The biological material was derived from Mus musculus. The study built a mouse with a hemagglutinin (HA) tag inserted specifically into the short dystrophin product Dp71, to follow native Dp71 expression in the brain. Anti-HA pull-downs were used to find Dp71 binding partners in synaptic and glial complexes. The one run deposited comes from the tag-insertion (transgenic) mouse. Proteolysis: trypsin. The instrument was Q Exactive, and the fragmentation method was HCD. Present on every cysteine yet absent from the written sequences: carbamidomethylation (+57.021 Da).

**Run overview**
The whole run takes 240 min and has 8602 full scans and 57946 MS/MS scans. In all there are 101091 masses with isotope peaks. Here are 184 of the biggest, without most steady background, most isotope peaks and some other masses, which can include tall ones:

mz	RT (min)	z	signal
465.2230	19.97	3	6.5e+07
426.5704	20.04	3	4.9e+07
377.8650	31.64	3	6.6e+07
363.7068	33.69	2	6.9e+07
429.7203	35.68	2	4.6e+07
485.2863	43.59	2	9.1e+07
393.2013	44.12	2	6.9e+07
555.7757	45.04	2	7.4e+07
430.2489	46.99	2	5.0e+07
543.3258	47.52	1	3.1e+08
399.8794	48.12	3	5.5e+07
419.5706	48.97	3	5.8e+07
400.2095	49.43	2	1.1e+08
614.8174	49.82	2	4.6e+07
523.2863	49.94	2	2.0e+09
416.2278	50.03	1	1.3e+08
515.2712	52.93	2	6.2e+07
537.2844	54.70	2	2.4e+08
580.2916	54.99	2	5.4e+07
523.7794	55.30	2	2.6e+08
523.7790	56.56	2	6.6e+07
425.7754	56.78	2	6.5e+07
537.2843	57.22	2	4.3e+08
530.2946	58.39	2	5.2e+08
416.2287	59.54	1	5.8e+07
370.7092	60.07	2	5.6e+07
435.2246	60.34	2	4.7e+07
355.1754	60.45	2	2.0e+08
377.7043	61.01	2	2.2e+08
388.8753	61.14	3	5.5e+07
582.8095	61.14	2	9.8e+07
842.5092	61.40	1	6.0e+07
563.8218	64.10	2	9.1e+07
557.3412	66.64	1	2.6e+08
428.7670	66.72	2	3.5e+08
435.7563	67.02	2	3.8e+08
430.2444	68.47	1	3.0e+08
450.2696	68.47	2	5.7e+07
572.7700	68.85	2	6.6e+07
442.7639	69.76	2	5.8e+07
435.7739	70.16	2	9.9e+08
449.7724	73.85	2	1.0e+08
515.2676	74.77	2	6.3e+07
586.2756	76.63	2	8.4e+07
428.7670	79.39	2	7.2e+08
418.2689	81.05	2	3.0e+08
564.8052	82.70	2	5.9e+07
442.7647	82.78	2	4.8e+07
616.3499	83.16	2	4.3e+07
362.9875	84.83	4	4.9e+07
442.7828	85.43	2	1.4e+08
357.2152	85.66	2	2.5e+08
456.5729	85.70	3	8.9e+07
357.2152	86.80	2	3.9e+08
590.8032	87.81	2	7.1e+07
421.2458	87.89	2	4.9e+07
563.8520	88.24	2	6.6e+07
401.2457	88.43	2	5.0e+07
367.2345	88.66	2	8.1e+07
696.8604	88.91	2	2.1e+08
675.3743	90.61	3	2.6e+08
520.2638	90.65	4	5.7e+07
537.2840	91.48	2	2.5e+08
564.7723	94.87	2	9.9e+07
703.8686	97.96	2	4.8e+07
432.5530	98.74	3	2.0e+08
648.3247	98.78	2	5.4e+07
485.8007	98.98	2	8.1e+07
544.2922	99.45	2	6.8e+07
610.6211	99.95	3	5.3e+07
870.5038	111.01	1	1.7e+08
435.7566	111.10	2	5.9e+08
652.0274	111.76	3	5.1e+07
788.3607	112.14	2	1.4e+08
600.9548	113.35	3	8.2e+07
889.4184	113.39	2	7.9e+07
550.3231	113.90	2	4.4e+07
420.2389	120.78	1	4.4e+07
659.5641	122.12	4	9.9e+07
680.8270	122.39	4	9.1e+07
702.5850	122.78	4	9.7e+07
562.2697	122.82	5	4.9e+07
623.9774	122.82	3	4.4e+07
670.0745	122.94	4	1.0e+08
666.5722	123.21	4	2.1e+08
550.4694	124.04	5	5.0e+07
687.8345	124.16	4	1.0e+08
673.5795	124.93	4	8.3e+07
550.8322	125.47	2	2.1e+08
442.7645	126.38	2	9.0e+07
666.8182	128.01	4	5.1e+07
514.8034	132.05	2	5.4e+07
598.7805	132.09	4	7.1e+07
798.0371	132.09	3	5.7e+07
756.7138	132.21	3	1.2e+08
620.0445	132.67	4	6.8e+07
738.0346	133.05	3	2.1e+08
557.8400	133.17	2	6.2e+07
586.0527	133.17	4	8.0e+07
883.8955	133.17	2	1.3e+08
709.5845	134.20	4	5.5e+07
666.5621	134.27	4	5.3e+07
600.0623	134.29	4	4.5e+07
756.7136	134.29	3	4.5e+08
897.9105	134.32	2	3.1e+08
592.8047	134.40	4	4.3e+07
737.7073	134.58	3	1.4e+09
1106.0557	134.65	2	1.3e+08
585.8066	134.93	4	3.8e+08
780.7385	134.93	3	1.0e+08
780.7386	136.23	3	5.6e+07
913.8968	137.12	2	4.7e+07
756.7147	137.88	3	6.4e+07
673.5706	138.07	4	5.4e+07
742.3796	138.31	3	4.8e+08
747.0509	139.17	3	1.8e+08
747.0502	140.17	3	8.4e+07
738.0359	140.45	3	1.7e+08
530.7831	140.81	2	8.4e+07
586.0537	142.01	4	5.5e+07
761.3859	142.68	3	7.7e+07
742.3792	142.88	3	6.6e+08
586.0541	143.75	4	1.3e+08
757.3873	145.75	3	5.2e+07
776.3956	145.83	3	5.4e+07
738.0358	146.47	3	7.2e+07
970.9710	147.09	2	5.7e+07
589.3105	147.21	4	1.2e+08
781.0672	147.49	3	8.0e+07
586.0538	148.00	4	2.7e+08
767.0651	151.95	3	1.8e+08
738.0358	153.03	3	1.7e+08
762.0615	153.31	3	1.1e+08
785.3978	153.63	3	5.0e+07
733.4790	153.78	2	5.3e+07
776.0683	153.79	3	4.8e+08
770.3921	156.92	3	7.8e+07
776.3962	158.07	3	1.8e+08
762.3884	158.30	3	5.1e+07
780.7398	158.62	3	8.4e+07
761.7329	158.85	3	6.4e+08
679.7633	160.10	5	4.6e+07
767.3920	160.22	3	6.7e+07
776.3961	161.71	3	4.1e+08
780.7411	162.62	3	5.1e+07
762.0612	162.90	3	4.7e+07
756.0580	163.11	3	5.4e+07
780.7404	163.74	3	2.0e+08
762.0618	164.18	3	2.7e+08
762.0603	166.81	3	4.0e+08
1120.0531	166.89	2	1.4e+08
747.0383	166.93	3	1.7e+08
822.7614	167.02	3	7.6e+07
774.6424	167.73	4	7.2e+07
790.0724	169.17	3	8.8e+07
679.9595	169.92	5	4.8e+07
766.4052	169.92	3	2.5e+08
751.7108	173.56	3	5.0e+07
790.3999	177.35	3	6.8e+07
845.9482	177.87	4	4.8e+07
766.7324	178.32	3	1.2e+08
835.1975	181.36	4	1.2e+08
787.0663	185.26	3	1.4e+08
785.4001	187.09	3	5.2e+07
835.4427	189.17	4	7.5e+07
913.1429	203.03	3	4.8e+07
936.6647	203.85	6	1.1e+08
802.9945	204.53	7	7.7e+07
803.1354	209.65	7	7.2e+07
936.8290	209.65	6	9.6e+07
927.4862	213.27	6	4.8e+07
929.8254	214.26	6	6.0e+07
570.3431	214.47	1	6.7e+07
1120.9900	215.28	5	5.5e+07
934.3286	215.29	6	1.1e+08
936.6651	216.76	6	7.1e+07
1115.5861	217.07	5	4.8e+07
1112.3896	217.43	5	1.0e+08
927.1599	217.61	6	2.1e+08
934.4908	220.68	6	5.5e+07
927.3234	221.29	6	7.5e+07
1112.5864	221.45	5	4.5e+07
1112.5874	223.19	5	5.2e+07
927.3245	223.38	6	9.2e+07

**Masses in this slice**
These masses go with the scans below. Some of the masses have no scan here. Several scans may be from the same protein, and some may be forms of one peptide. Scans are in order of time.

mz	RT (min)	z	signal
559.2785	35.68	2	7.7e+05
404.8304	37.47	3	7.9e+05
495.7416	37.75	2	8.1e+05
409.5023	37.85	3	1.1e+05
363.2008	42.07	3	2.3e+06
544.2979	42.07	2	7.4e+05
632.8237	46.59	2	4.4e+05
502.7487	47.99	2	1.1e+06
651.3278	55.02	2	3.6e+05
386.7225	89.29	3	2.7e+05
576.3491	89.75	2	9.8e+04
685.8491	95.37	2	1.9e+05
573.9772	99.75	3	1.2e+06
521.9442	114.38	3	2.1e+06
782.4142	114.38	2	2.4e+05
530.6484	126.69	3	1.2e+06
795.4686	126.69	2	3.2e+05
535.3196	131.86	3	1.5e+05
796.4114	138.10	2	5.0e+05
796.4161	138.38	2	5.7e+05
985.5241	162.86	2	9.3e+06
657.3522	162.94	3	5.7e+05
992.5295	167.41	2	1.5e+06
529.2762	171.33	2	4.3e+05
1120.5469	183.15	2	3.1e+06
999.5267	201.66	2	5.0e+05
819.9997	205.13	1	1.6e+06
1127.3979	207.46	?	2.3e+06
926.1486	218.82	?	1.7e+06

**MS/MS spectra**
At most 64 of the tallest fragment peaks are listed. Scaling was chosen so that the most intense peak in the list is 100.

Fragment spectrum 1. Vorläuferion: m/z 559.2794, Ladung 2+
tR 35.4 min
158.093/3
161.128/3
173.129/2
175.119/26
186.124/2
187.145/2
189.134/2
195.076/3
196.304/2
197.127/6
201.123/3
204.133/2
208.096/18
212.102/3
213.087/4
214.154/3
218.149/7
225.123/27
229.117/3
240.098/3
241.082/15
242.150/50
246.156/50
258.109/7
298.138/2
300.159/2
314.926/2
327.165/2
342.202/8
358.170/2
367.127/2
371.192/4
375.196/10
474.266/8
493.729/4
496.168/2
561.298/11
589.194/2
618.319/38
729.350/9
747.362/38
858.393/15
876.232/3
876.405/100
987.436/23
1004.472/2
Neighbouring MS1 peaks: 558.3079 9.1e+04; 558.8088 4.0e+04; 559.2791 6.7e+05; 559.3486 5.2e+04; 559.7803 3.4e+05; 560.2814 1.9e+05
Explained peaks: y1 +R at 175.119, y2 +A at 246.156, y3 +E at 375.196, y4 +V at 474.266, y5 +S at 561.298, y6 +G at 618.319, y7 +E at 747.362, y8 +E at 876.405, y9 +Q at 1004.472, b2 +LQ at 242.150, b3 +E at 371.192, y1-NH3 at 158.093, y3-NH3 at 358.170, y7-H2O at 729.350, y8-H2O at 858.393, y9-NH3 at 987.436, y9-H2O^2 at 493.729, b2-NH3 at 225.123, a2 at 214.154, int. VE-CO at 201.123, int. VE at 229.117, int. QE-H2O at 240.098, int. QE at 258.109
Plausible peptides:
#1 LQEEGSVEAR - secure

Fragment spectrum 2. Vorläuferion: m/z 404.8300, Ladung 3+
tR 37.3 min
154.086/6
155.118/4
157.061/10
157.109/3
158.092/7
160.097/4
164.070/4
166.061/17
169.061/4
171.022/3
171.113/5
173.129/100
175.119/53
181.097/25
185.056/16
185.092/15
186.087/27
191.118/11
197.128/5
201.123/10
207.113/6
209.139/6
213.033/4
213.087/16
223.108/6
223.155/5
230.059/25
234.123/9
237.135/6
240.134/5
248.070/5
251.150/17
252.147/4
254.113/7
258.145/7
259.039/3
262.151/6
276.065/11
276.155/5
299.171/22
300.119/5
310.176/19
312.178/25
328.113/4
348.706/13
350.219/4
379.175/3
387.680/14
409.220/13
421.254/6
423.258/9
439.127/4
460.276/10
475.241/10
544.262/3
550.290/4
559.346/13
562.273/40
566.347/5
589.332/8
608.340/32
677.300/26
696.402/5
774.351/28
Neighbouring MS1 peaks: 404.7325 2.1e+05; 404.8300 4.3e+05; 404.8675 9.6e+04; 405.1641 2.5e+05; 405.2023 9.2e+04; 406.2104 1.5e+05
Explained peaks: y1 +R at 175.119, y2 +H at 312.178, y3 +Y at 475.241, y4 +S at 562.273, y5 +D at 677.300, y6 +P at 774.351, y6^2 at 387.680, b3 +YCD at 439.127, y1-H2O at 157.109, y1-NH3 at 158.092, y4-H2O at 544.262, int. PDS at 300.119, int. DPD at 328.113
Plausible peptides:
#1 YCDPDSYHR - secure

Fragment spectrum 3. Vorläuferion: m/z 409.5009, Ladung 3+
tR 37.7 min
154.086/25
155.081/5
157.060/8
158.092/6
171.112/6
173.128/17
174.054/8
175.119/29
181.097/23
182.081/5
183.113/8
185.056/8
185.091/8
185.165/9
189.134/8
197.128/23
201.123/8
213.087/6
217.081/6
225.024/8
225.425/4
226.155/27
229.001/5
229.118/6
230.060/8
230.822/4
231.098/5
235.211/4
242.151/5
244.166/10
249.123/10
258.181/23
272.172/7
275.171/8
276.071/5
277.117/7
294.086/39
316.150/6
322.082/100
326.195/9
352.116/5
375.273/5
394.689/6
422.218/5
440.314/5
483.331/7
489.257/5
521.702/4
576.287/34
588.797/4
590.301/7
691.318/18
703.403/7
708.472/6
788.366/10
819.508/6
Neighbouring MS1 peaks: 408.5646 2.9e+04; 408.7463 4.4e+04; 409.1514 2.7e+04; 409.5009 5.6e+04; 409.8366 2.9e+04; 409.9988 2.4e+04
Explained peaks: y1 +R(me) at 189.134, y2 +H at 326.195, y3 +Y at 489.257, y4 +S at 576.287, y5 +D at 691.318, y6 +P at 788.366, y6^2 at 394.689
Plausible peptides:
#1 YCDPDSYHR(me) - outside chance

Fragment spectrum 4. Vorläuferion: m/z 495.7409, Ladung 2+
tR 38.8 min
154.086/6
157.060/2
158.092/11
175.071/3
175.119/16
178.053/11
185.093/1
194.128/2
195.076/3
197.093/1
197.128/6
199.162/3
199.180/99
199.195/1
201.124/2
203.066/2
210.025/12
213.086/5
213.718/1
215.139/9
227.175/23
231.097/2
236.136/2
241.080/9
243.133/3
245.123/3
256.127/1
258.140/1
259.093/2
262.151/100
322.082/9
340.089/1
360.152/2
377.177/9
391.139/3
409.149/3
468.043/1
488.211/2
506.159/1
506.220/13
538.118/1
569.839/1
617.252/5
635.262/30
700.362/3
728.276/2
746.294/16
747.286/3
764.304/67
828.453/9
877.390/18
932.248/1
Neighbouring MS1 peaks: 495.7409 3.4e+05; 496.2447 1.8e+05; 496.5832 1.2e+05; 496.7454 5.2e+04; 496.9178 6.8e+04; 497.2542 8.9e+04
Explained peaks: y1 +R at 175.119, y2 +S at 262.151, y3 +D at 377.177, y4 +E at 506.220, y5 +E at 635.262, y6 +E at 764.304, y7 +L at 877.390, b2 +LL at 227.175, y1-NH3 at 158.092, y2-NH3 at 245.123, y3-NH3 at 360.152, y4-H2O at 488.211, y5-H2O at 617.252, y6-H2O at 746.294, a2 at 199.180, int. DS-CO at 175.071, int. DS at 203.066, int. LE-CO at 215.139, int. EE-CO at 231.097, int. EE-H2O at 241.080, int. LE at 243.133, int. EE at 259.093
Plausible peptides:
#1 LLEEEDSR - secure

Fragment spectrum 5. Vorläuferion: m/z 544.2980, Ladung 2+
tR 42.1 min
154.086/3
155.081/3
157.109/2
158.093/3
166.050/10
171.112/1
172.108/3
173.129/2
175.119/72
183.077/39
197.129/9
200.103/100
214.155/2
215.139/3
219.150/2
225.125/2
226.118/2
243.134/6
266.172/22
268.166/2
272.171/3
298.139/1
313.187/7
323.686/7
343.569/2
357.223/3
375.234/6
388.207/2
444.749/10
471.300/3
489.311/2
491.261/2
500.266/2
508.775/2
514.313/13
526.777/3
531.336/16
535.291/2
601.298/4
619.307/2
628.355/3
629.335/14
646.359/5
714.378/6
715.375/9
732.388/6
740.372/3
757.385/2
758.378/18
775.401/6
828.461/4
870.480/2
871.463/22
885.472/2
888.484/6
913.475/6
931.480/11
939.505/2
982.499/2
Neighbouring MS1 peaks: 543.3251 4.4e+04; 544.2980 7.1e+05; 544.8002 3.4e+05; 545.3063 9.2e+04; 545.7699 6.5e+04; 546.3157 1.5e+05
Explained peaks: y1 +R at 175.119, y4 +SLR at 531.336, y4^2 at 266.172, y5 +D at 646.359, y5^2 at 323.686, y6 +E at 775.401, y6^2 at 388.207, y7 +I at 888.484, y7^2 at 444.749, y8^2 +Q at 508.775, b2 +AQ at 200.103, b3 +I at 313.187, b8 at 913.475, y1-H2O at 157.109, y1-NH3 at 158.093, y4-NH3 at 514.313, y5-H2O at 628.355, y5-NH3 at 629.335, y6-NH3 at 758.378, y7-H2O at 870.480, y7-NH3 at 871.463, y8-NH3^2 at 500.266, b2-NH3 at 183.077, a2 at 172.108, precursor-H2O^2 at 535.291, int. IE-CO at 215.139, int. IE-H2O at 225.125, int. IE at 243.134, int. SLR at 357.223
Plausible peptides:
#1 AQIEDSLRR - secure

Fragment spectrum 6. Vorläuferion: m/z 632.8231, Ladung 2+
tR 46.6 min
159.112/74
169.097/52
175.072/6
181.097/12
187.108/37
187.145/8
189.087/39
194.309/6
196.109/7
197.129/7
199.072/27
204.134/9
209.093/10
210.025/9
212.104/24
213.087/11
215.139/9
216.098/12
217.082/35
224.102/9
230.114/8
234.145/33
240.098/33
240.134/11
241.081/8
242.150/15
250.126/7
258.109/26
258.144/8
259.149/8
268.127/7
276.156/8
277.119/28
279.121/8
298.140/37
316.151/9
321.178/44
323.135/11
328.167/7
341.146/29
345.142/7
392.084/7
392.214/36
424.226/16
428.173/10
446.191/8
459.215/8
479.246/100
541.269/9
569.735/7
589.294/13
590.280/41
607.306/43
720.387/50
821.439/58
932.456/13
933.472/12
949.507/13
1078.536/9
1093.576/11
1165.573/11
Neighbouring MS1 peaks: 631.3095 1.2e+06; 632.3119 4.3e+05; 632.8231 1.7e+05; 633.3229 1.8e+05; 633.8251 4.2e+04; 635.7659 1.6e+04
Explained peaks: y2 +SK at 234.145, y3 +S at 321.178, y4 +A at 392.214, y5 +S at 479.246, y6 +Q at 607.306, y7 +L at 720.387, y8 +T at 821.439, y10 +EQ at 1078.536, y11 +S at 1165.573, b2 +VS at 187.108, b3 +E at 316.151, y6-H2O at 589.294, y6-NH3 at 590.280, b2-H2O at 169.097, b3-H2O at 298.140, a2 at 159.112, int. SS at 175.072, int. TL-CO at 187.145, int. SE-CO at 189.087, int. TL-H2O at 197.129, int. SE-H2O at 199.072, int. QT-H2O at 212.104, int. TL at 215.139, int. QS at 216.098, int. SE at 217.082, int. QT at 230.114, int. EQ-H2O at 240.098, int. LQ at 242.150, int. EQ at 258.109, int. SEQ at 345.142, int. SEQT at 446.191
Plausible peptides:
#1 VSEQTLQSASSK - secure

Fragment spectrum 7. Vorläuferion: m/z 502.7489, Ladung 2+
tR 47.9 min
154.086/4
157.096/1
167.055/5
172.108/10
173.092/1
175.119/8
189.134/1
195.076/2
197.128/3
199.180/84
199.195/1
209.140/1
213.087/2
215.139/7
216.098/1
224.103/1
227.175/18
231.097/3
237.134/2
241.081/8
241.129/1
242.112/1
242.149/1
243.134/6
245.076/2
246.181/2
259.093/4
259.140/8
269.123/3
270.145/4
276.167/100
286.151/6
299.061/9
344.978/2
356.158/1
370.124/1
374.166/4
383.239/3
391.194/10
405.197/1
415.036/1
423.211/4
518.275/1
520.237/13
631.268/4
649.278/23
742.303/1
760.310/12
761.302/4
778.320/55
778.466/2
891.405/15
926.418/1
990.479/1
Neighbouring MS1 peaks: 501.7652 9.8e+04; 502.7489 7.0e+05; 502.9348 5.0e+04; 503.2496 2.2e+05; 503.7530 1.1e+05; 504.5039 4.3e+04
Relative to scan 4, the neutral mass is about 14.02 Da heavier. Shared peaks include that scan's b2. Shifted by that mass: scan 4's y1 to 189.134, y2 to 276.167, y3 to 391.194, y4 to 520.237, y5 to 649.278.
Explained peaks: y1 +R(me) at 189.134, y2 +S at 276.167, y3 +D at 391.194, y4 +E at 520.237, y5 +E at 649.278, y6 +E at 778.320, y7 +L at 891.405, b2 +LL at 227.175, y1-NH3 at 172.108, y2-NH3 at 259.140, y3-NH3 at 374.166, y5-H2O at 631.268, y6-H2O at 760.310, a2 at 199.180, int. LE-CO at 215.139, int. EE-CO at 231.097, int. EE-H2O at 241.081, int. LE at 243.134, int. ED at 245.076, int. EE at 259.093
Plausible peptides:
#1 LLEEEDSR(me) - probable

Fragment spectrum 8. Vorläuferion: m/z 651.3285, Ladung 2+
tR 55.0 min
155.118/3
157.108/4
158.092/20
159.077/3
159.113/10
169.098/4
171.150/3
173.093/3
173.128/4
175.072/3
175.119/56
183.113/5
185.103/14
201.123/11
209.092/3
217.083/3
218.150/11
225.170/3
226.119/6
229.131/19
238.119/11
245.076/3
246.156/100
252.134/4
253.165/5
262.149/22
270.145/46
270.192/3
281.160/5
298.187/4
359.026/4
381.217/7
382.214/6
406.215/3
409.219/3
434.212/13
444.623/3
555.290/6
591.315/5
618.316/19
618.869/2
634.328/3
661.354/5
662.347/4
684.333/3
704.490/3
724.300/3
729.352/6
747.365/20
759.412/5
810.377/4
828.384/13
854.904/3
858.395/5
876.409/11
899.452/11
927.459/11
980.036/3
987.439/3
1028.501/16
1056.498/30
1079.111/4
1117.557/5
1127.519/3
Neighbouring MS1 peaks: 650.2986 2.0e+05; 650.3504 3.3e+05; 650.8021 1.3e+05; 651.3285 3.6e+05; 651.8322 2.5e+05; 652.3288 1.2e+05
Compared with scan 1, this peptide measures about 184.10 Da heavier. Shared peaks include scan 1's y1, y2, y6, y7 and y8. Shifted by that mass: that scan's b3 to 555.290 (b4 here).
Explained peaks: y1 +R at 175.119, y2 +A at 246.156, y6 at 618.316, y7 +E at 747.365, y8 +E at 876.409, y10 +LQ at 1117.557, b1 +(fo)-R at 185.103, b2 +L at 298.187, b4 +QE at 555.290, b5 +E at 684.333, b7 +GS at 828.384, b8 +V at 927.459, b9 +E at 1056.498, b10 +A at 1127.519, y1-NH3 at 158.092, y2-NH3 at 229.131, y7-H2O at 729.352, y8-H2O at 858.395, y9-NH3 at 987.439, b2-NH3 at 281.160, b3-NH3 at 409.219, b7-H2O at 810.377, a1 at 157.108, a2 at 270.192, a9 at 1028.501
Plausible peptides:
#1 (fo)-RLQEEGSVEAR - probable

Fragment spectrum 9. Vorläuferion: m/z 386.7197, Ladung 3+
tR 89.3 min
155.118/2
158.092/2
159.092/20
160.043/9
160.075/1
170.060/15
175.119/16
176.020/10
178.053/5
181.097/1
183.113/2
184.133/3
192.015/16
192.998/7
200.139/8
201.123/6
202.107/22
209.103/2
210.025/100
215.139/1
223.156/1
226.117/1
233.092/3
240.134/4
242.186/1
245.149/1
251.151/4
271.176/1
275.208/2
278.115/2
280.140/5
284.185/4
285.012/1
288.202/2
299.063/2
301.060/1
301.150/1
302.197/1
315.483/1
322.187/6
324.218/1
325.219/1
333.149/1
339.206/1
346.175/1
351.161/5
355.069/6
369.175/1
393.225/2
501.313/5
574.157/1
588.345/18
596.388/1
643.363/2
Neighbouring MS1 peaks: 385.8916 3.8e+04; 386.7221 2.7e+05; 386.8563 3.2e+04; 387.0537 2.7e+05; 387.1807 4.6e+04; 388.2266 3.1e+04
Explained peaks: none
Plausible peptides: no peptide assigned

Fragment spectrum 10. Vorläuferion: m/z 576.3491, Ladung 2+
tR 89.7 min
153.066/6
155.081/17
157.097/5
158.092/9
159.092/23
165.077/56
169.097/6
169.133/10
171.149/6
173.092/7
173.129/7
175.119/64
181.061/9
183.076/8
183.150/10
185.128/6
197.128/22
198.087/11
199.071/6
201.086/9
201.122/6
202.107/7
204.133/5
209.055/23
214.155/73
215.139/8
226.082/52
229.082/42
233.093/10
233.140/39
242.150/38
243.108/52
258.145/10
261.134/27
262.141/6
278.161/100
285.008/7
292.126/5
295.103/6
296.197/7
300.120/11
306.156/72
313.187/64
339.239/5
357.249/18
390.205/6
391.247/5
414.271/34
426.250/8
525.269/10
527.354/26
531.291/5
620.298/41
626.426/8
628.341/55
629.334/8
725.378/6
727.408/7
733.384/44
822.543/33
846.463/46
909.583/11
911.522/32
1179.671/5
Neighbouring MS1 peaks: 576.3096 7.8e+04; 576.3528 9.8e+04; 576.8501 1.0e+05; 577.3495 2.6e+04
Explained peaks: y3 +PIK at 357.249, y4 +G at 414.271, y5 +L at 527.354, y6 +V at 626.426, y8 +PV at 822.543, y9 +S at 909.583, b2 +NQ at 243.108, y3-H2O at 339.239, b2-NH3 at 226.082
Plausible peptides:
#1 NQSPVVLGPIK - favoured

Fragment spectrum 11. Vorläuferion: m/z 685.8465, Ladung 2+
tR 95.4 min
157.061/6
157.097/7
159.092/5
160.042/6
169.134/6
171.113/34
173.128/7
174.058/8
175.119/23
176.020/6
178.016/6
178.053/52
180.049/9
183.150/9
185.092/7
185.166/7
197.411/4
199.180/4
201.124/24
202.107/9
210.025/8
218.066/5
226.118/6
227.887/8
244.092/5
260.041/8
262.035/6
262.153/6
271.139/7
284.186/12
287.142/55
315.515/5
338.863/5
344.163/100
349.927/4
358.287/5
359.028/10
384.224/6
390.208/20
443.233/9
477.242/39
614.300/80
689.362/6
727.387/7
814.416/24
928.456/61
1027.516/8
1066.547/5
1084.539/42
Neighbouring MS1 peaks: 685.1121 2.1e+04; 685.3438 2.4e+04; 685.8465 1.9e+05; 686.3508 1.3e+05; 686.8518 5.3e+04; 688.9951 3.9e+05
Explained peaks: y1 +R at 175.119, y4 +SAG at 390.208, y5 +S at 477.242, y6 +H at 614.300, y7 +I at 727.387, y8 +S at 814.416, y9 +N at 928.456, y10 +V at 1027.516, y11 +G at 1084.539, b1 +(ac)-M at 174.058, b2 +I at 287.142, b3 +G at 344.163, b4 +V at 443.233, y11-H2O at 1066.547, int. GV at 157.097, int. IG at 171.113, int. SI-CO at 173.128, int. SI at 201.124, int. GVN at 271.139, int. IGVN at 384.224
Plausible peptides:
#1 (ac)-MIGVNSIHSSAGR - secure

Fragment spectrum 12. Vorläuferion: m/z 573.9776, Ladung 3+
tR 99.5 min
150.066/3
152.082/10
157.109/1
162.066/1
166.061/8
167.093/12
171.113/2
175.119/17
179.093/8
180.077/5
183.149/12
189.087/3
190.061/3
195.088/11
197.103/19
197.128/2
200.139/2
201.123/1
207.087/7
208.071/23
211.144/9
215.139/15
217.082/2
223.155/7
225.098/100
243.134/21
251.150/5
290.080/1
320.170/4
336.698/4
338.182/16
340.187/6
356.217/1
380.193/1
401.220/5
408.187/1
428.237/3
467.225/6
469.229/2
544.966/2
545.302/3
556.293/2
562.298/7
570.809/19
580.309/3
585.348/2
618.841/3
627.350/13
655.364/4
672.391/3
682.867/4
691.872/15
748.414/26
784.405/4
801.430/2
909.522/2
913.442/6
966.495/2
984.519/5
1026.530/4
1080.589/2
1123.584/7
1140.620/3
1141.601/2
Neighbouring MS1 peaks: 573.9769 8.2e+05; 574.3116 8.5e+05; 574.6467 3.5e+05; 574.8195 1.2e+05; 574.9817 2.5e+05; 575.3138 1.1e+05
Explained peaks: y1 +R at 175.119, y5 at 672.391, y5^2 at 336.698, y6 +E at 801.430, y6^2 at 401.220, y9 +PLE at 1140.620, y9^2 at 570.809, y10^2 +L at 627.350, y11^2 +E at 691.872, y12^2 +L at 748.414, y13^3 +H at 544.966, b2 +SH at 225.098, b3 +L at 338.182, b4 +E at 467.225, b5 +L at 580.309, y1-H2O at 157.109, y3-NH3 at 428.237, y5-NH3 at 655.364, y6-NH3 at 784.405, y7-NH3 at 913.442, y8-NH3 at 1026.530, y9-NH3 at 1123.584, y10-NH3^2 at 618.841, y11-H2O^2 at 682.867, b2-H2O at 207.087, b3-H2O at 320.170, b5-H2O at 562.298, a2 at 197.103, int. LP-CO at 183.149, int. LP at 211.144, int. LE-CO at 215.139, int. HL-CO at 223.155, int. LE at 243.134, int. HL at 251.150, int. ELP at 340.187, int. LEL at 356.217, int. HLE at 380.193, int. PLEE at 469.229, y13^3 13C at 545.302
Plausible peptides:
#1 SHLELPLEENLNRR - secure

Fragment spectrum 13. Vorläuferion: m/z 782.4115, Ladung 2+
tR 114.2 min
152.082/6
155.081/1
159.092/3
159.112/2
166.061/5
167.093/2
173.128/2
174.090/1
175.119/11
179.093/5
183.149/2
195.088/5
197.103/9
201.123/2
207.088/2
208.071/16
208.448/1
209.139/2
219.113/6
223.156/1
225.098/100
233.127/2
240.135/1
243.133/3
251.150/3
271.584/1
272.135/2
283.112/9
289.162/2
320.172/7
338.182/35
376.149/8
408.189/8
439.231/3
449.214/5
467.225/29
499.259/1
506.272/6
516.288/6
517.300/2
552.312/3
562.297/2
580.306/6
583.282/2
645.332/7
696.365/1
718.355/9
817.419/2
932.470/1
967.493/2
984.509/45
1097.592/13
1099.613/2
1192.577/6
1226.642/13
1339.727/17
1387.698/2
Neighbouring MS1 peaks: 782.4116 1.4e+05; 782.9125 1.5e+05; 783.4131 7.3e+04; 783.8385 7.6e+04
Compared with scan 12, this peptide measures about 156.10 Da lighter. The peaks in common include that scan's b2, b3, b4, b5 and y1. Shifted by that mass: scan 12's y5 to 516.288 (y4 here), y6 to 645.332 (y5 here), y9 to 984.509 (y8 here).
Explained peaks: y1 +R at 175.119, y2 +N at 289.162, y4 +NL at 516.288, y5 +E at 645.332, y8 +PLE at 984.509, y9 +L at 1097.592, y10 +E at 1226.642, y11 +L at 1339.727, b2 +SH at 225.098, b3 +L at 338.182, b4 +E at 467.225, b5 +L at 580.306, y2-NH3 at 272.135, y4-NH3 at 499.259, y8-NH3 at 967.493, b2-H2O at 207.088, b3-H2O at 320.172, b4-H2O at 449.214, b5-H2O at 562.297, a2 at 197.103, a4 at 439.231, a5 at 552.312, int. HL-CO at 223.156, int. LE at 243.133, int. HL at 251.150
Plausible peptides:
#1 SHLELPLEENLNR - secure

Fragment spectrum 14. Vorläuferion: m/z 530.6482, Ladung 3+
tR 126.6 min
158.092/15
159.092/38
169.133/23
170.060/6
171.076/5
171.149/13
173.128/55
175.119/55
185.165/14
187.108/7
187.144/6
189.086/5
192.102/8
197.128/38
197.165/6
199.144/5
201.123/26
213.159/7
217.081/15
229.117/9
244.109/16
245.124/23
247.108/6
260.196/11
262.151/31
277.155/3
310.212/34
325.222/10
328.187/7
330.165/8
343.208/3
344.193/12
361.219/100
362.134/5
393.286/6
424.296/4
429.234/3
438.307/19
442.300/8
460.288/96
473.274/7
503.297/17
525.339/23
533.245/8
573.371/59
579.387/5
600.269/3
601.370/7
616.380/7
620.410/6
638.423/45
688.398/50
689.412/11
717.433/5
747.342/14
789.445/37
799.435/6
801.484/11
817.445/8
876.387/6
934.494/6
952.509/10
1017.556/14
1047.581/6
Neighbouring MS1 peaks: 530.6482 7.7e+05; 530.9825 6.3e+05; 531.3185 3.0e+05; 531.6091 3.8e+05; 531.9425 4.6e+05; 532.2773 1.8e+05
Explained peaks: y1 +R at 175.119, y2 +S at 262.151, y3 +V at 361.219, y4 +V at 460.288, y5 +L at 573.371, y6 +D at 688.398, y7 +T at 789.445, y8 +Y at 952.509, b2 +SL at 201.123, b5 +KPV at 525.339, b6 +L at 638.423, b7 +Y at 801.484, b9 +TD at 1017.556, y1-NH3 at 158.092, y2-NH3 at 245.124, y3-H2O at 343.208, y3-NH3 at 344.193, y8-H2O at 934.494, y9-H2O at 1047.581, b6-H2O at 620.410, a2 at 173.128, int. PV-CO at 169.133, int. VV-CO at 171.149, int. VL-CO at 185.165, int. VS at 187.108, int. TD-CO at 189.086, int. PV at 197.128, int. VV at 199.144, int. VL at 213.159, int. TD at 217.081, int. DL at 229.117, int. LY at 277.155, int. PVL at 310.212, int. KPV at 325.222, int. DLV at 328.187, int. TDL at 330.165, int. TDLV at 429.234, int. LKPV at 438.307, int. PVLY at 473.274
Plausible peptides:
#1 SLKPVLYTDLVVSR - secure
Probable second peptide in the scan: FNRDVDETIGWIK (3+, m/z 531.61): y2 at 260.196, y4 at 503.297, b4 at 533.245, y5 at 616.380, y6 at 717.433, b6 at 747.342, b7 at 876.387

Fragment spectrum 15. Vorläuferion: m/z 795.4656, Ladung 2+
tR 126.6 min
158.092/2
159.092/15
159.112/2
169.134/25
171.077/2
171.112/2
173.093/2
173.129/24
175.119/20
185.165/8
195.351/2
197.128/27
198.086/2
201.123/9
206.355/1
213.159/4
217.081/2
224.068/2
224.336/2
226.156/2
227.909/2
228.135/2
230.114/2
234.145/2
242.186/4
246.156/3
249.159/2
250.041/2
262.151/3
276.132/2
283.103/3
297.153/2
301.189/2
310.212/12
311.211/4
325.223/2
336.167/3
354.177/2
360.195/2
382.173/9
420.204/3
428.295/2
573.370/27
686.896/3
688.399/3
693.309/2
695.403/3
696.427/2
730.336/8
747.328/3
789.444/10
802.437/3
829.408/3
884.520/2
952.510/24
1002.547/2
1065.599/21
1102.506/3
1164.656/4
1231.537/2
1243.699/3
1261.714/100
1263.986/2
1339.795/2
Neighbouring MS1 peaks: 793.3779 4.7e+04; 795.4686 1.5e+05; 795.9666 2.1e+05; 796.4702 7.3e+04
Same neutral mass as scan 14, in a different charge state and at about the same time. Recurring here: that scan's b2, y1, y2, y5, y6, y7 and y8.
Explained peaks: y1 +R at 175.119, y2 +S at 262.151, y5 +LVV at 573.370, y6 +D at 688.399, y7 +T at 789.444, y8 +Y at 952.510, y9 +L at 1065.599, y10 +V at 1164.656, y11 +P at 1261.714, y12^2 +K at 695.403, b2 +SL at 201.123, y1-NH3 at 158.092, y11-H2O at 1243.699, y12-NH3^2 at 686.896, b3-H2O at 311.211, b8-H2O at 884.520, a2 at 173.129, int. PV-CO at 169.134, int. VL-CO at 185.165, int. PV at 197.128, int. VL at 213.159, int. TD at 217.081, int. KP at 226.156, int. LK at 242.186, int. PVL at 310.212, int. KPV at 325.223
Plausible peptides:
#1 SLKPVLYTDLVVSR - secure

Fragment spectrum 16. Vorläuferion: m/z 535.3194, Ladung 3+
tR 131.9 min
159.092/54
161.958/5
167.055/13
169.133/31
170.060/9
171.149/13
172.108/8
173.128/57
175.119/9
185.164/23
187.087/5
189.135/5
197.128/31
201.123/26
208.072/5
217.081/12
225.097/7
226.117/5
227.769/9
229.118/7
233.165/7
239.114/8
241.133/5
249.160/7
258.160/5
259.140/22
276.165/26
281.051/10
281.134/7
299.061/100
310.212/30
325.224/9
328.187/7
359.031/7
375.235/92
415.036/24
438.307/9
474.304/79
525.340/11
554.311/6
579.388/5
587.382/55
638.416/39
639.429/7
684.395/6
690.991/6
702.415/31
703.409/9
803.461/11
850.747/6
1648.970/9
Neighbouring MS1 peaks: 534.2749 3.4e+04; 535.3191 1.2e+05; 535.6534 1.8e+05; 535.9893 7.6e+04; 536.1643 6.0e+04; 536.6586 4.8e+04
Compared with scan 14, the neutral mass is about 14.01 Da heavier. Shared peaks include that scan's b2, b5 and b6. Shifted by that mass: scan 14's y1 to 189.135, y2 to 276.165, y3 to 375.235, y4 to 474.304, y5 to 587.382.
Explained peaks: y1 +R(me) at 189.135, y2 +S at 276.165, y3 +V at 375.235, y4 +V at 474.304, y5 +L at 587.382, y6 +D at 702.415, y7 +T at 803.461, b2 +SL at 201.123, b5 +KPV at 525.340, b6 +L at 638.416, y1-NH3 at 172.108, y2-H2O at 258.160, y2-NH3 at 259.140, y6-H2O at 684.395, a2 at 173.128, int. PV-CO at 169.133, int. PV at 197.128, int. TD at 217.081, int. DL at 229.118, int. PVL at 310.212, int. KPV at 325.224, int. DLV at 328.187, int. LKPV at 438.307
Plausible peptides:
#1 SLKPVLYTDLVVSR(me) - probable

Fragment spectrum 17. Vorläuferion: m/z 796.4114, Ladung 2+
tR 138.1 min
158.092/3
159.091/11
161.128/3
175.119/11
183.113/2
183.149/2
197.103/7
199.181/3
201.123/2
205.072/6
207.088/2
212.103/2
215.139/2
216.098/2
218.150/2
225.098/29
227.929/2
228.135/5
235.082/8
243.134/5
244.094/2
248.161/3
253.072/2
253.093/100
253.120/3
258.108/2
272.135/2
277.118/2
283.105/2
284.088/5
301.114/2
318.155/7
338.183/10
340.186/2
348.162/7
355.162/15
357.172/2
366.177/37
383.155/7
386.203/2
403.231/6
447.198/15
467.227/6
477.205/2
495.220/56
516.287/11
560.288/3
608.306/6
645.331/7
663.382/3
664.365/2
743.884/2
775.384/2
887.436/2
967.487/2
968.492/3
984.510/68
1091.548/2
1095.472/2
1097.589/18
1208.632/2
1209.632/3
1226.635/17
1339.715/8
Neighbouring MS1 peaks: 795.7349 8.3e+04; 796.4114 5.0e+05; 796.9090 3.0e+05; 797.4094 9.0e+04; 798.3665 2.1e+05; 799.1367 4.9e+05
Relative to scan 13, the neutral mass is about 28.00 Da heavier. Recurring here: scan 13's y1, y4, y5, y8, y9, y10 and y11. Shifted by that mass: scan 13's b2 to 253.093, b3 to 366.177, b4 to 495.220, b5 to 608.306.
Explained peaks: y1 +R at 175.119, y4 +NLN at 516.287, y5 +E at 645.331, y8 +PLE at 984.510, y9 +L at 1097.589, y10 +E at 1226.635, y11 +L at 1339.715, b2 +(fo)-SH at 253.093, b3 +L at 366.177, b4 +E at 495.220, b5 +L at 608.306, y1-NH3 at 158.092, y2-NH3 at 272.135, y8-NH3 at 967.487, y10-H2O at 1208.632, b2-H2O at 235.082, b4-H2O at 477.205, a2 at 225.098, a3 at 338.183, a4 at 467.227, int. LE-CO at 215.139, int. EN-CO at 216.098, int. NL at 228.135, int. LE at 243.134, int. EN at 244.094, int. ELP at 340.186, y8-NH3 13C at 968.492, y10-H2O 13C at 1209.632
Plausible peptides:
#1 (fo)-SHLELPLEENLNR - favoured
#2 S(fo)HLELPLEENLNR - outside chance

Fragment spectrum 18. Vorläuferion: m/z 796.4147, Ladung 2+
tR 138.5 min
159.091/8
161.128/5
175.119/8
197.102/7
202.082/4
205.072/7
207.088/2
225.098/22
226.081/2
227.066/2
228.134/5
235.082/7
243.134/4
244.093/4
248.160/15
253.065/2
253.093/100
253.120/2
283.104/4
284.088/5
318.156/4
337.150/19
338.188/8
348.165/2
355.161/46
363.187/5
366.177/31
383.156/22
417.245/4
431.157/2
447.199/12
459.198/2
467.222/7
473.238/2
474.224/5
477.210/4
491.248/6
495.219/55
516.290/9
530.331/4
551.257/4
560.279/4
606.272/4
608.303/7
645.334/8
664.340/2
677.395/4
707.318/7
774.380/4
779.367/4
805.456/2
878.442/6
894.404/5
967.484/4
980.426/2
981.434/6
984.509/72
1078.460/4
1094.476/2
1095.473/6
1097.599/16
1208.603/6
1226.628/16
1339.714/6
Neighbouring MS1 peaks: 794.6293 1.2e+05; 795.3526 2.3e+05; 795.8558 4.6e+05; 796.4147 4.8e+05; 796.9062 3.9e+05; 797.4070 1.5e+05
Relative to scan 13, this peptide measures about 28.01 Da heavier. Recurring here: that scan's y1, y4, y5, y8, y9, y10 and y11. Shifted by that mass: scan 13's b4 to 495.219, b5 to 608.303.
Explained peaks: y1 +R at 175.119, y4 +NLN at 516.290, y5 +E at 645.334, y6 +E at 774.380, y8 +PL at 984.509, y9 +L at 1097.599, y10 +E at 1226.628, y11 +L at 1339.714, b2 +(fo)-SH at 253.093, b3 +L at 366.177, b4 +E at 495.219, b5 +L at 608.303, y8-NH3 at 967.484, y10-H2O at 1208.603, b2-H2O at 235.082, b3-H2O at 348.165, b4-H2O at 477.210, a2 at 225.098, a3 at 338.188, a4 at 467.222, int. EN-H2O at 226.081, int. NL at 228.134, int. LE at 243.134, int. EN at 244.093
Plausible peptides:
#1 (fo)-SHLELPLEENLNR - uncertain
#2 S(fo)HLELPLEENLNR - outside chance

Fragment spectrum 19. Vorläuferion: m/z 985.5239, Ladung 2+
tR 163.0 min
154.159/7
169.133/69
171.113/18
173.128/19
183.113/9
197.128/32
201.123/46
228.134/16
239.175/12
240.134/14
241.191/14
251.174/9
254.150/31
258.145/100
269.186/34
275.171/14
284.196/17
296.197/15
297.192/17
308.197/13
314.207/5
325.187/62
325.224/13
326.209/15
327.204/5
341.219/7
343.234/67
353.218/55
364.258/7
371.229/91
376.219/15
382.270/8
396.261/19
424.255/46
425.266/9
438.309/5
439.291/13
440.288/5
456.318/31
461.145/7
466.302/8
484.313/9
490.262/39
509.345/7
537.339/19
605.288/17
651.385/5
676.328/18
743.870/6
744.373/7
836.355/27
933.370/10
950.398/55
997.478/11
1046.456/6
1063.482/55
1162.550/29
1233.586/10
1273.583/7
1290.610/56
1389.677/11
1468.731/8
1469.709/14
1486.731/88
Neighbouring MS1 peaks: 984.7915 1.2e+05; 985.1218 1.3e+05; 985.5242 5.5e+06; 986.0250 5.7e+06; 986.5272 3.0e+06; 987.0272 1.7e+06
Explained peaks: y3 +GAK at 275.171, y4 +T at 376.219, y5 +N at 490.262, y6 +D at 605.288, y7 +A at 676.328, y8 +C at 836.355, y9 +N at 950.398, y10 +I at 1063.482, y11 +V at 1162.550, y12 +A at 1233.586, y13 +G at 1290.610, y14 +V at 1389.677, y15 +P at 1486.731, y15^2 at 743.870, b2 +IS at 201.123, b3 +L at 314.207, b4 +G at 371.229, b5 +L at 484.313, y3-NH3 at 258.145, y9-NH3 at 933.370, y10-NH3 at 1046.456, y13-NH3 at 1273.583, y15-H2O at 1468.731, y15-NH3 at 1469.709, b2-H2O at 183.113, b3-H2O at 296.197, b4-H2O at 353.218, b5-H2O at 466.302, a2 at 173.128, a4 at 343.234, a5 at 456.318, int. PV-CO at 169.133, int. LG at 171.113, int. PV at 197.128, int. IN at 228.134, int. PVG at 254.150, int. LGL at 284.196, int. PVGA at 325.187, int. VIN at 327.204, int. GAVI at 341.219, int. PVGAV at 424.255, int. NCAD at 461.145, int. PVGAVI at 537.339, y15^2 13C at 744.373
Plausible peptides:
#1 ISLGLPVGAVINCADNTGAK - secure

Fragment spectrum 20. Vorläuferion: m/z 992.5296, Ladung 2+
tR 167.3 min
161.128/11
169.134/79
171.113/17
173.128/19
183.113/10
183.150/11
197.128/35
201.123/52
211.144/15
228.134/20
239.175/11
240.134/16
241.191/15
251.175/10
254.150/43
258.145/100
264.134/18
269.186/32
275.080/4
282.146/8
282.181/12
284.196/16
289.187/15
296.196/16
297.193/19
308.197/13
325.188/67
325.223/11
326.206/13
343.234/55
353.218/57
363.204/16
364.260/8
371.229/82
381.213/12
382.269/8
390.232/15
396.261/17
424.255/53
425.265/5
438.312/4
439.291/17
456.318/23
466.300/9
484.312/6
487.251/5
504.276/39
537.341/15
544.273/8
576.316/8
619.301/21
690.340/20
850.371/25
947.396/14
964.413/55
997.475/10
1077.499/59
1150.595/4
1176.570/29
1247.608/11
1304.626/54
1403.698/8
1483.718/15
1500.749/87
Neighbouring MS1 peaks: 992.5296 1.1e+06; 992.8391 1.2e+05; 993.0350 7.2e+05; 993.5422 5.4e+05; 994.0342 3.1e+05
Explained peaks: none
Plausible peptides: no confident match

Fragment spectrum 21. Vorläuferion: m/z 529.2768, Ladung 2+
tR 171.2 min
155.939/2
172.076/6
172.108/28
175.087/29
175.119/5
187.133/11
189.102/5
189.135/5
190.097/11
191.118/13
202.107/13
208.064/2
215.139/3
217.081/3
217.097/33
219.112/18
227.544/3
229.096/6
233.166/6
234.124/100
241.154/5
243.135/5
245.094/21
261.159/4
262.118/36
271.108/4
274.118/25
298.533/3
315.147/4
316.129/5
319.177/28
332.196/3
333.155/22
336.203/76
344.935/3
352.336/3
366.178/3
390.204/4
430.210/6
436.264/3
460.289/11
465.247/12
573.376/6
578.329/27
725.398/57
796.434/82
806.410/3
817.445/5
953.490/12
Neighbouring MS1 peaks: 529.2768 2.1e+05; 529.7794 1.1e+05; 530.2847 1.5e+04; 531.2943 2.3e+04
Explained peaks: y1 +R(me) at 189.135, y2 +F at 336.203, y3 +E at 465.247, y4 +L at 578.329, y5 +F at 725.398, y6 +A at 796.434, b2 +NF at 262.118, b3 +A at 333.155, y1-NH3 at 172.108, y2-NH3 at 319.177, y6-NH3^2 at 390.204, b2-NH3 at 245.094, b3-H2O at 315.147, b3-NH3 at 316.129, a2 at 234.124, int. FA-CO at 191.118, int. LE-CO at 215.139, int. FA at 219.112, int. FL-CO at 233.166, int. LE at 243.135, int. FL at 261.159, int. AFL at 332.196
Plausible peptides:
#1 NFAFLEFR(me) - probable

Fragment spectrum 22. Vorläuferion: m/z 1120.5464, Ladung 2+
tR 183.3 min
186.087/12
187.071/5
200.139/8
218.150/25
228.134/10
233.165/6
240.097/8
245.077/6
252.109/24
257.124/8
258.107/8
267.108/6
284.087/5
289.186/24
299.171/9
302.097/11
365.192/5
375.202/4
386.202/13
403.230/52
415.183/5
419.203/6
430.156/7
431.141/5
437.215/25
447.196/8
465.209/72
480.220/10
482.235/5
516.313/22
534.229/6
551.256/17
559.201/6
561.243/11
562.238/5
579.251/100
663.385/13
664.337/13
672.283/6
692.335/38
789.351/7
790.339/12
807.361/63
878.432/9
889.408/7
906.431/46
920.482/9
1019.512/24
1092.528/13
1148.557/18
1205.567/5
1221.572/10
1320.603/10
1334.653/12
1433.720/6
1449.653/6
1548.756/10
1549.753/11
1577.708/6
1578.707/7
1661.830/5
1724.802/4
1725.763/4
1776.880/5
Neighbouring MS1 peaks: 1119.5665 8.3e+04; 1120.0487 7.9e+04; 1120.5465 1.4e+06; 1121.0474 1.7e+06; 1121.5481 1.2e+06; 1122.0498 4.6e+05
Explained peaks: none
Plausible peptides: none found

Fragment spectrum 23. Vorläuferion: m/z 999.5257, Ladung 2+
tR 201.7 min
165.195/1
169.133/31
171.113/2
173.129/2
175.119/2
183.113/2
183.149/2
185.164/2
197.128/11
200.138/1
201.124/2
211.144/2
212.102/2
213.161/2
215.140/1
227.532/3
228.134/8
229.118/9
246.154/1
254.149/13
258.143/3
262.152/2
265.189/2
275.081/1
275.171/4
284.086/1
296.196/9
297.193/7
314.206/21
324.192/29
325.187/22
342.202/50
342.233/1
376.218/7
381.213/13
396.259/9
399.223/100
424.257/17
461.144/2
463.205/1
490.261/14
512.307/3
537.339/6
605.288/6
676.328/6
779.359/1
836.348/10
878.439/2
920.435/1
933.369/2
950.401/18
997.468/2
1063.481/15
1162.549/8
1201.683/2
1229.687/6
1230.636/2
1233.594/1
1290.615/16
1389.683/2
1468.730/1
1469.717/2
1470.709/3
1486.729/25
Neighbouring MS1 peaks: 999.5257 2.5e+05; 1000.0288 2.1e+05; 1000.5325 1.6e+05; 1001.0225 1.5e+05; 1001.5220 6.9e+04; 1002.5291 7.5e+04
Compared with scan 19, the neutral mass is about 28.00 Da heavier. The peaks in common include that scan's y8, y9, y10, y11, y12, y13, y14 and y15. Shifted by that mass: that scan's b3 to 342.202, b4 to 399.223, b5 to 512.307.
Explained peaks: y3 +GAK at 275.171, y4 +T at 376.218, y5 +N at 490.261, y6 +D at 605.288, y7 +A at 676.328, y8 +C at 836.348, y9 +N at 950.401, y10 +I at 1063.481, y11 +V at 1162.549, y12 +A at 1233.594, y13 +G at 1290.615, y14 +V at 1389.683, y15 +P at 1486.729, b2 +(fo)-IS at 229.118, b3 +L at 342.202, b4 +G at 399.223, b5 +L at 512.307, y2-H2O at 200.138, y3-NH3 at 258.143, y9-NH3 at 933.369, y15-H2O at 1468.730, y15-NH3 at 1469.717, b3-H2O at 324.192, b4-H2O at 381.213, a2 at 201.124, a3 at 314.206, int. PV-CO at 169.133, int. LG at 171.113, int. LP-CO at 183.149, int. VI-CO at 185.164, int. PV at 197.128, int. LP at 211.144, int. VI at 213.161, int. IN at 228.134, int. PVG at 254.149, int. NC at 275.081, int. PVGA at 325.187, int. PVGAV at 424.257, int. NCAD at 461.144, int. PVGAVI at 537.339, y15-NH3 13C at 1470.709
Plausible peptides:
#1 (fo)-ISLGLPVGAVINCADNTGAK - probable

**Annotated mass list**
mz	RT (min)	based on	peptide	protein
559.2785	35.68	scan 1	LQEEGSVEAR	Ccdc124
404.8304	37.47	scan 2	YCDPDSYHR	U2af2
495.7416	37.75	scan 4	LLEEEDSR	Ccdc124
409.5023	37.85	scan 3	YCDPDSYHR(me) (only a guess)	U2af2, if the peptide is right
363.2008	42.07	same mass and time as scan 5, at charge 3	AQIEDSLRR	Ccdc124
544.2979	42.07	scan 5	AQIEDSLRR	Ccdc124
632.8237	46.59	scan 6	VSEQTLQSASSK	Synj1
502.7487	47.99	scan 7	LLEEEDSR(me)	Ccdc124
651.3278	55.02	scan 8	(fo)-RLQEEGSVEAR	Ccdc124
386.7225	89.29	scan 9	unlabelled	-
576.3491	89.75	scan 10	NQSPVVLGPIK (uncertain)	Map6, if the peptide is right
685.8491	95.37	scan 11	(ac)-MIGVNSIHSSAGR	Psd
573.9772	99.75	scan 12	SHLELPLEENLNRR	Ccdc124
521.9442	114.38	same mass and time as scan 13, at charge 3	SHLELPLEENLNR	Ccdc124
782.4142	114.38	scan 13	SHLELPLEENLNR	Ccdc124
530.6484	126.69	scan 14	SLKPVLYTDLVVSR	Psd
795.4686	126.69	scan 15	SLKPVLYTDLVVSR	Psd
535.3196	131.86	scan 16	SLKPVLYTDLVVSR(me)	Psd
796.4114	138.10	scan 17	(fo)-SHLELPLEENLNR (site uncertain)	Ccdc124
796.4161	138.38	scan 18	(fo)-SHLELPLEENLNR (site uncertain)	Ccdc124
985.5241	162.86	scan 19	ISLGLPVGAVINCADNTGAK	Rpl23
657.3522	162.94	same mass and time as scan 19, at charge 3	ISLGLPVGAVINCADNTGAK	Rpl23
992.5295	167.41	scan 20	unlabelled	-
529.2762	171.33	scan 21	NFAFLEFR(me)	U2af2
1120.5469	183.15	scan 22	unlabelled	-
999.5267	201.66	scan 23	(fo)-ISLGLPVGAVINCADNTGAK	Rpl23
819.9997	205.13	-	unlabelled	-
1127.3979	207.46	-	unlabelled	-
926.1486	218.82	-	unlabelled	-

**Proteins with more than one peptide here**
- Scans 1, 4, 5, 7, 8, 12, 13, 17 and 18: 6 peptides of Coiled-coil domain-containing protein 124 (Ccdc124, Q9D8X2). These scans cover residues 73-80, 97-105 and 117-140 of its 217 residues.
- Scans 2 and 21: 2 peptides of Splicing factor U2AF 65 kDa subunit (U2af2, P26369). These scans cover residues 196-203 and 463-471 of its 475 residues. Scan 3 may belong here too.
- Scans 11, 14, 15 and 16: 2 peptides of Isoform 2 of PH and SEC7 domain-containing protein 1 (Psd, Q5DTT2-2). These scans cover residues 1-13 and 44-57 of its 393 residues.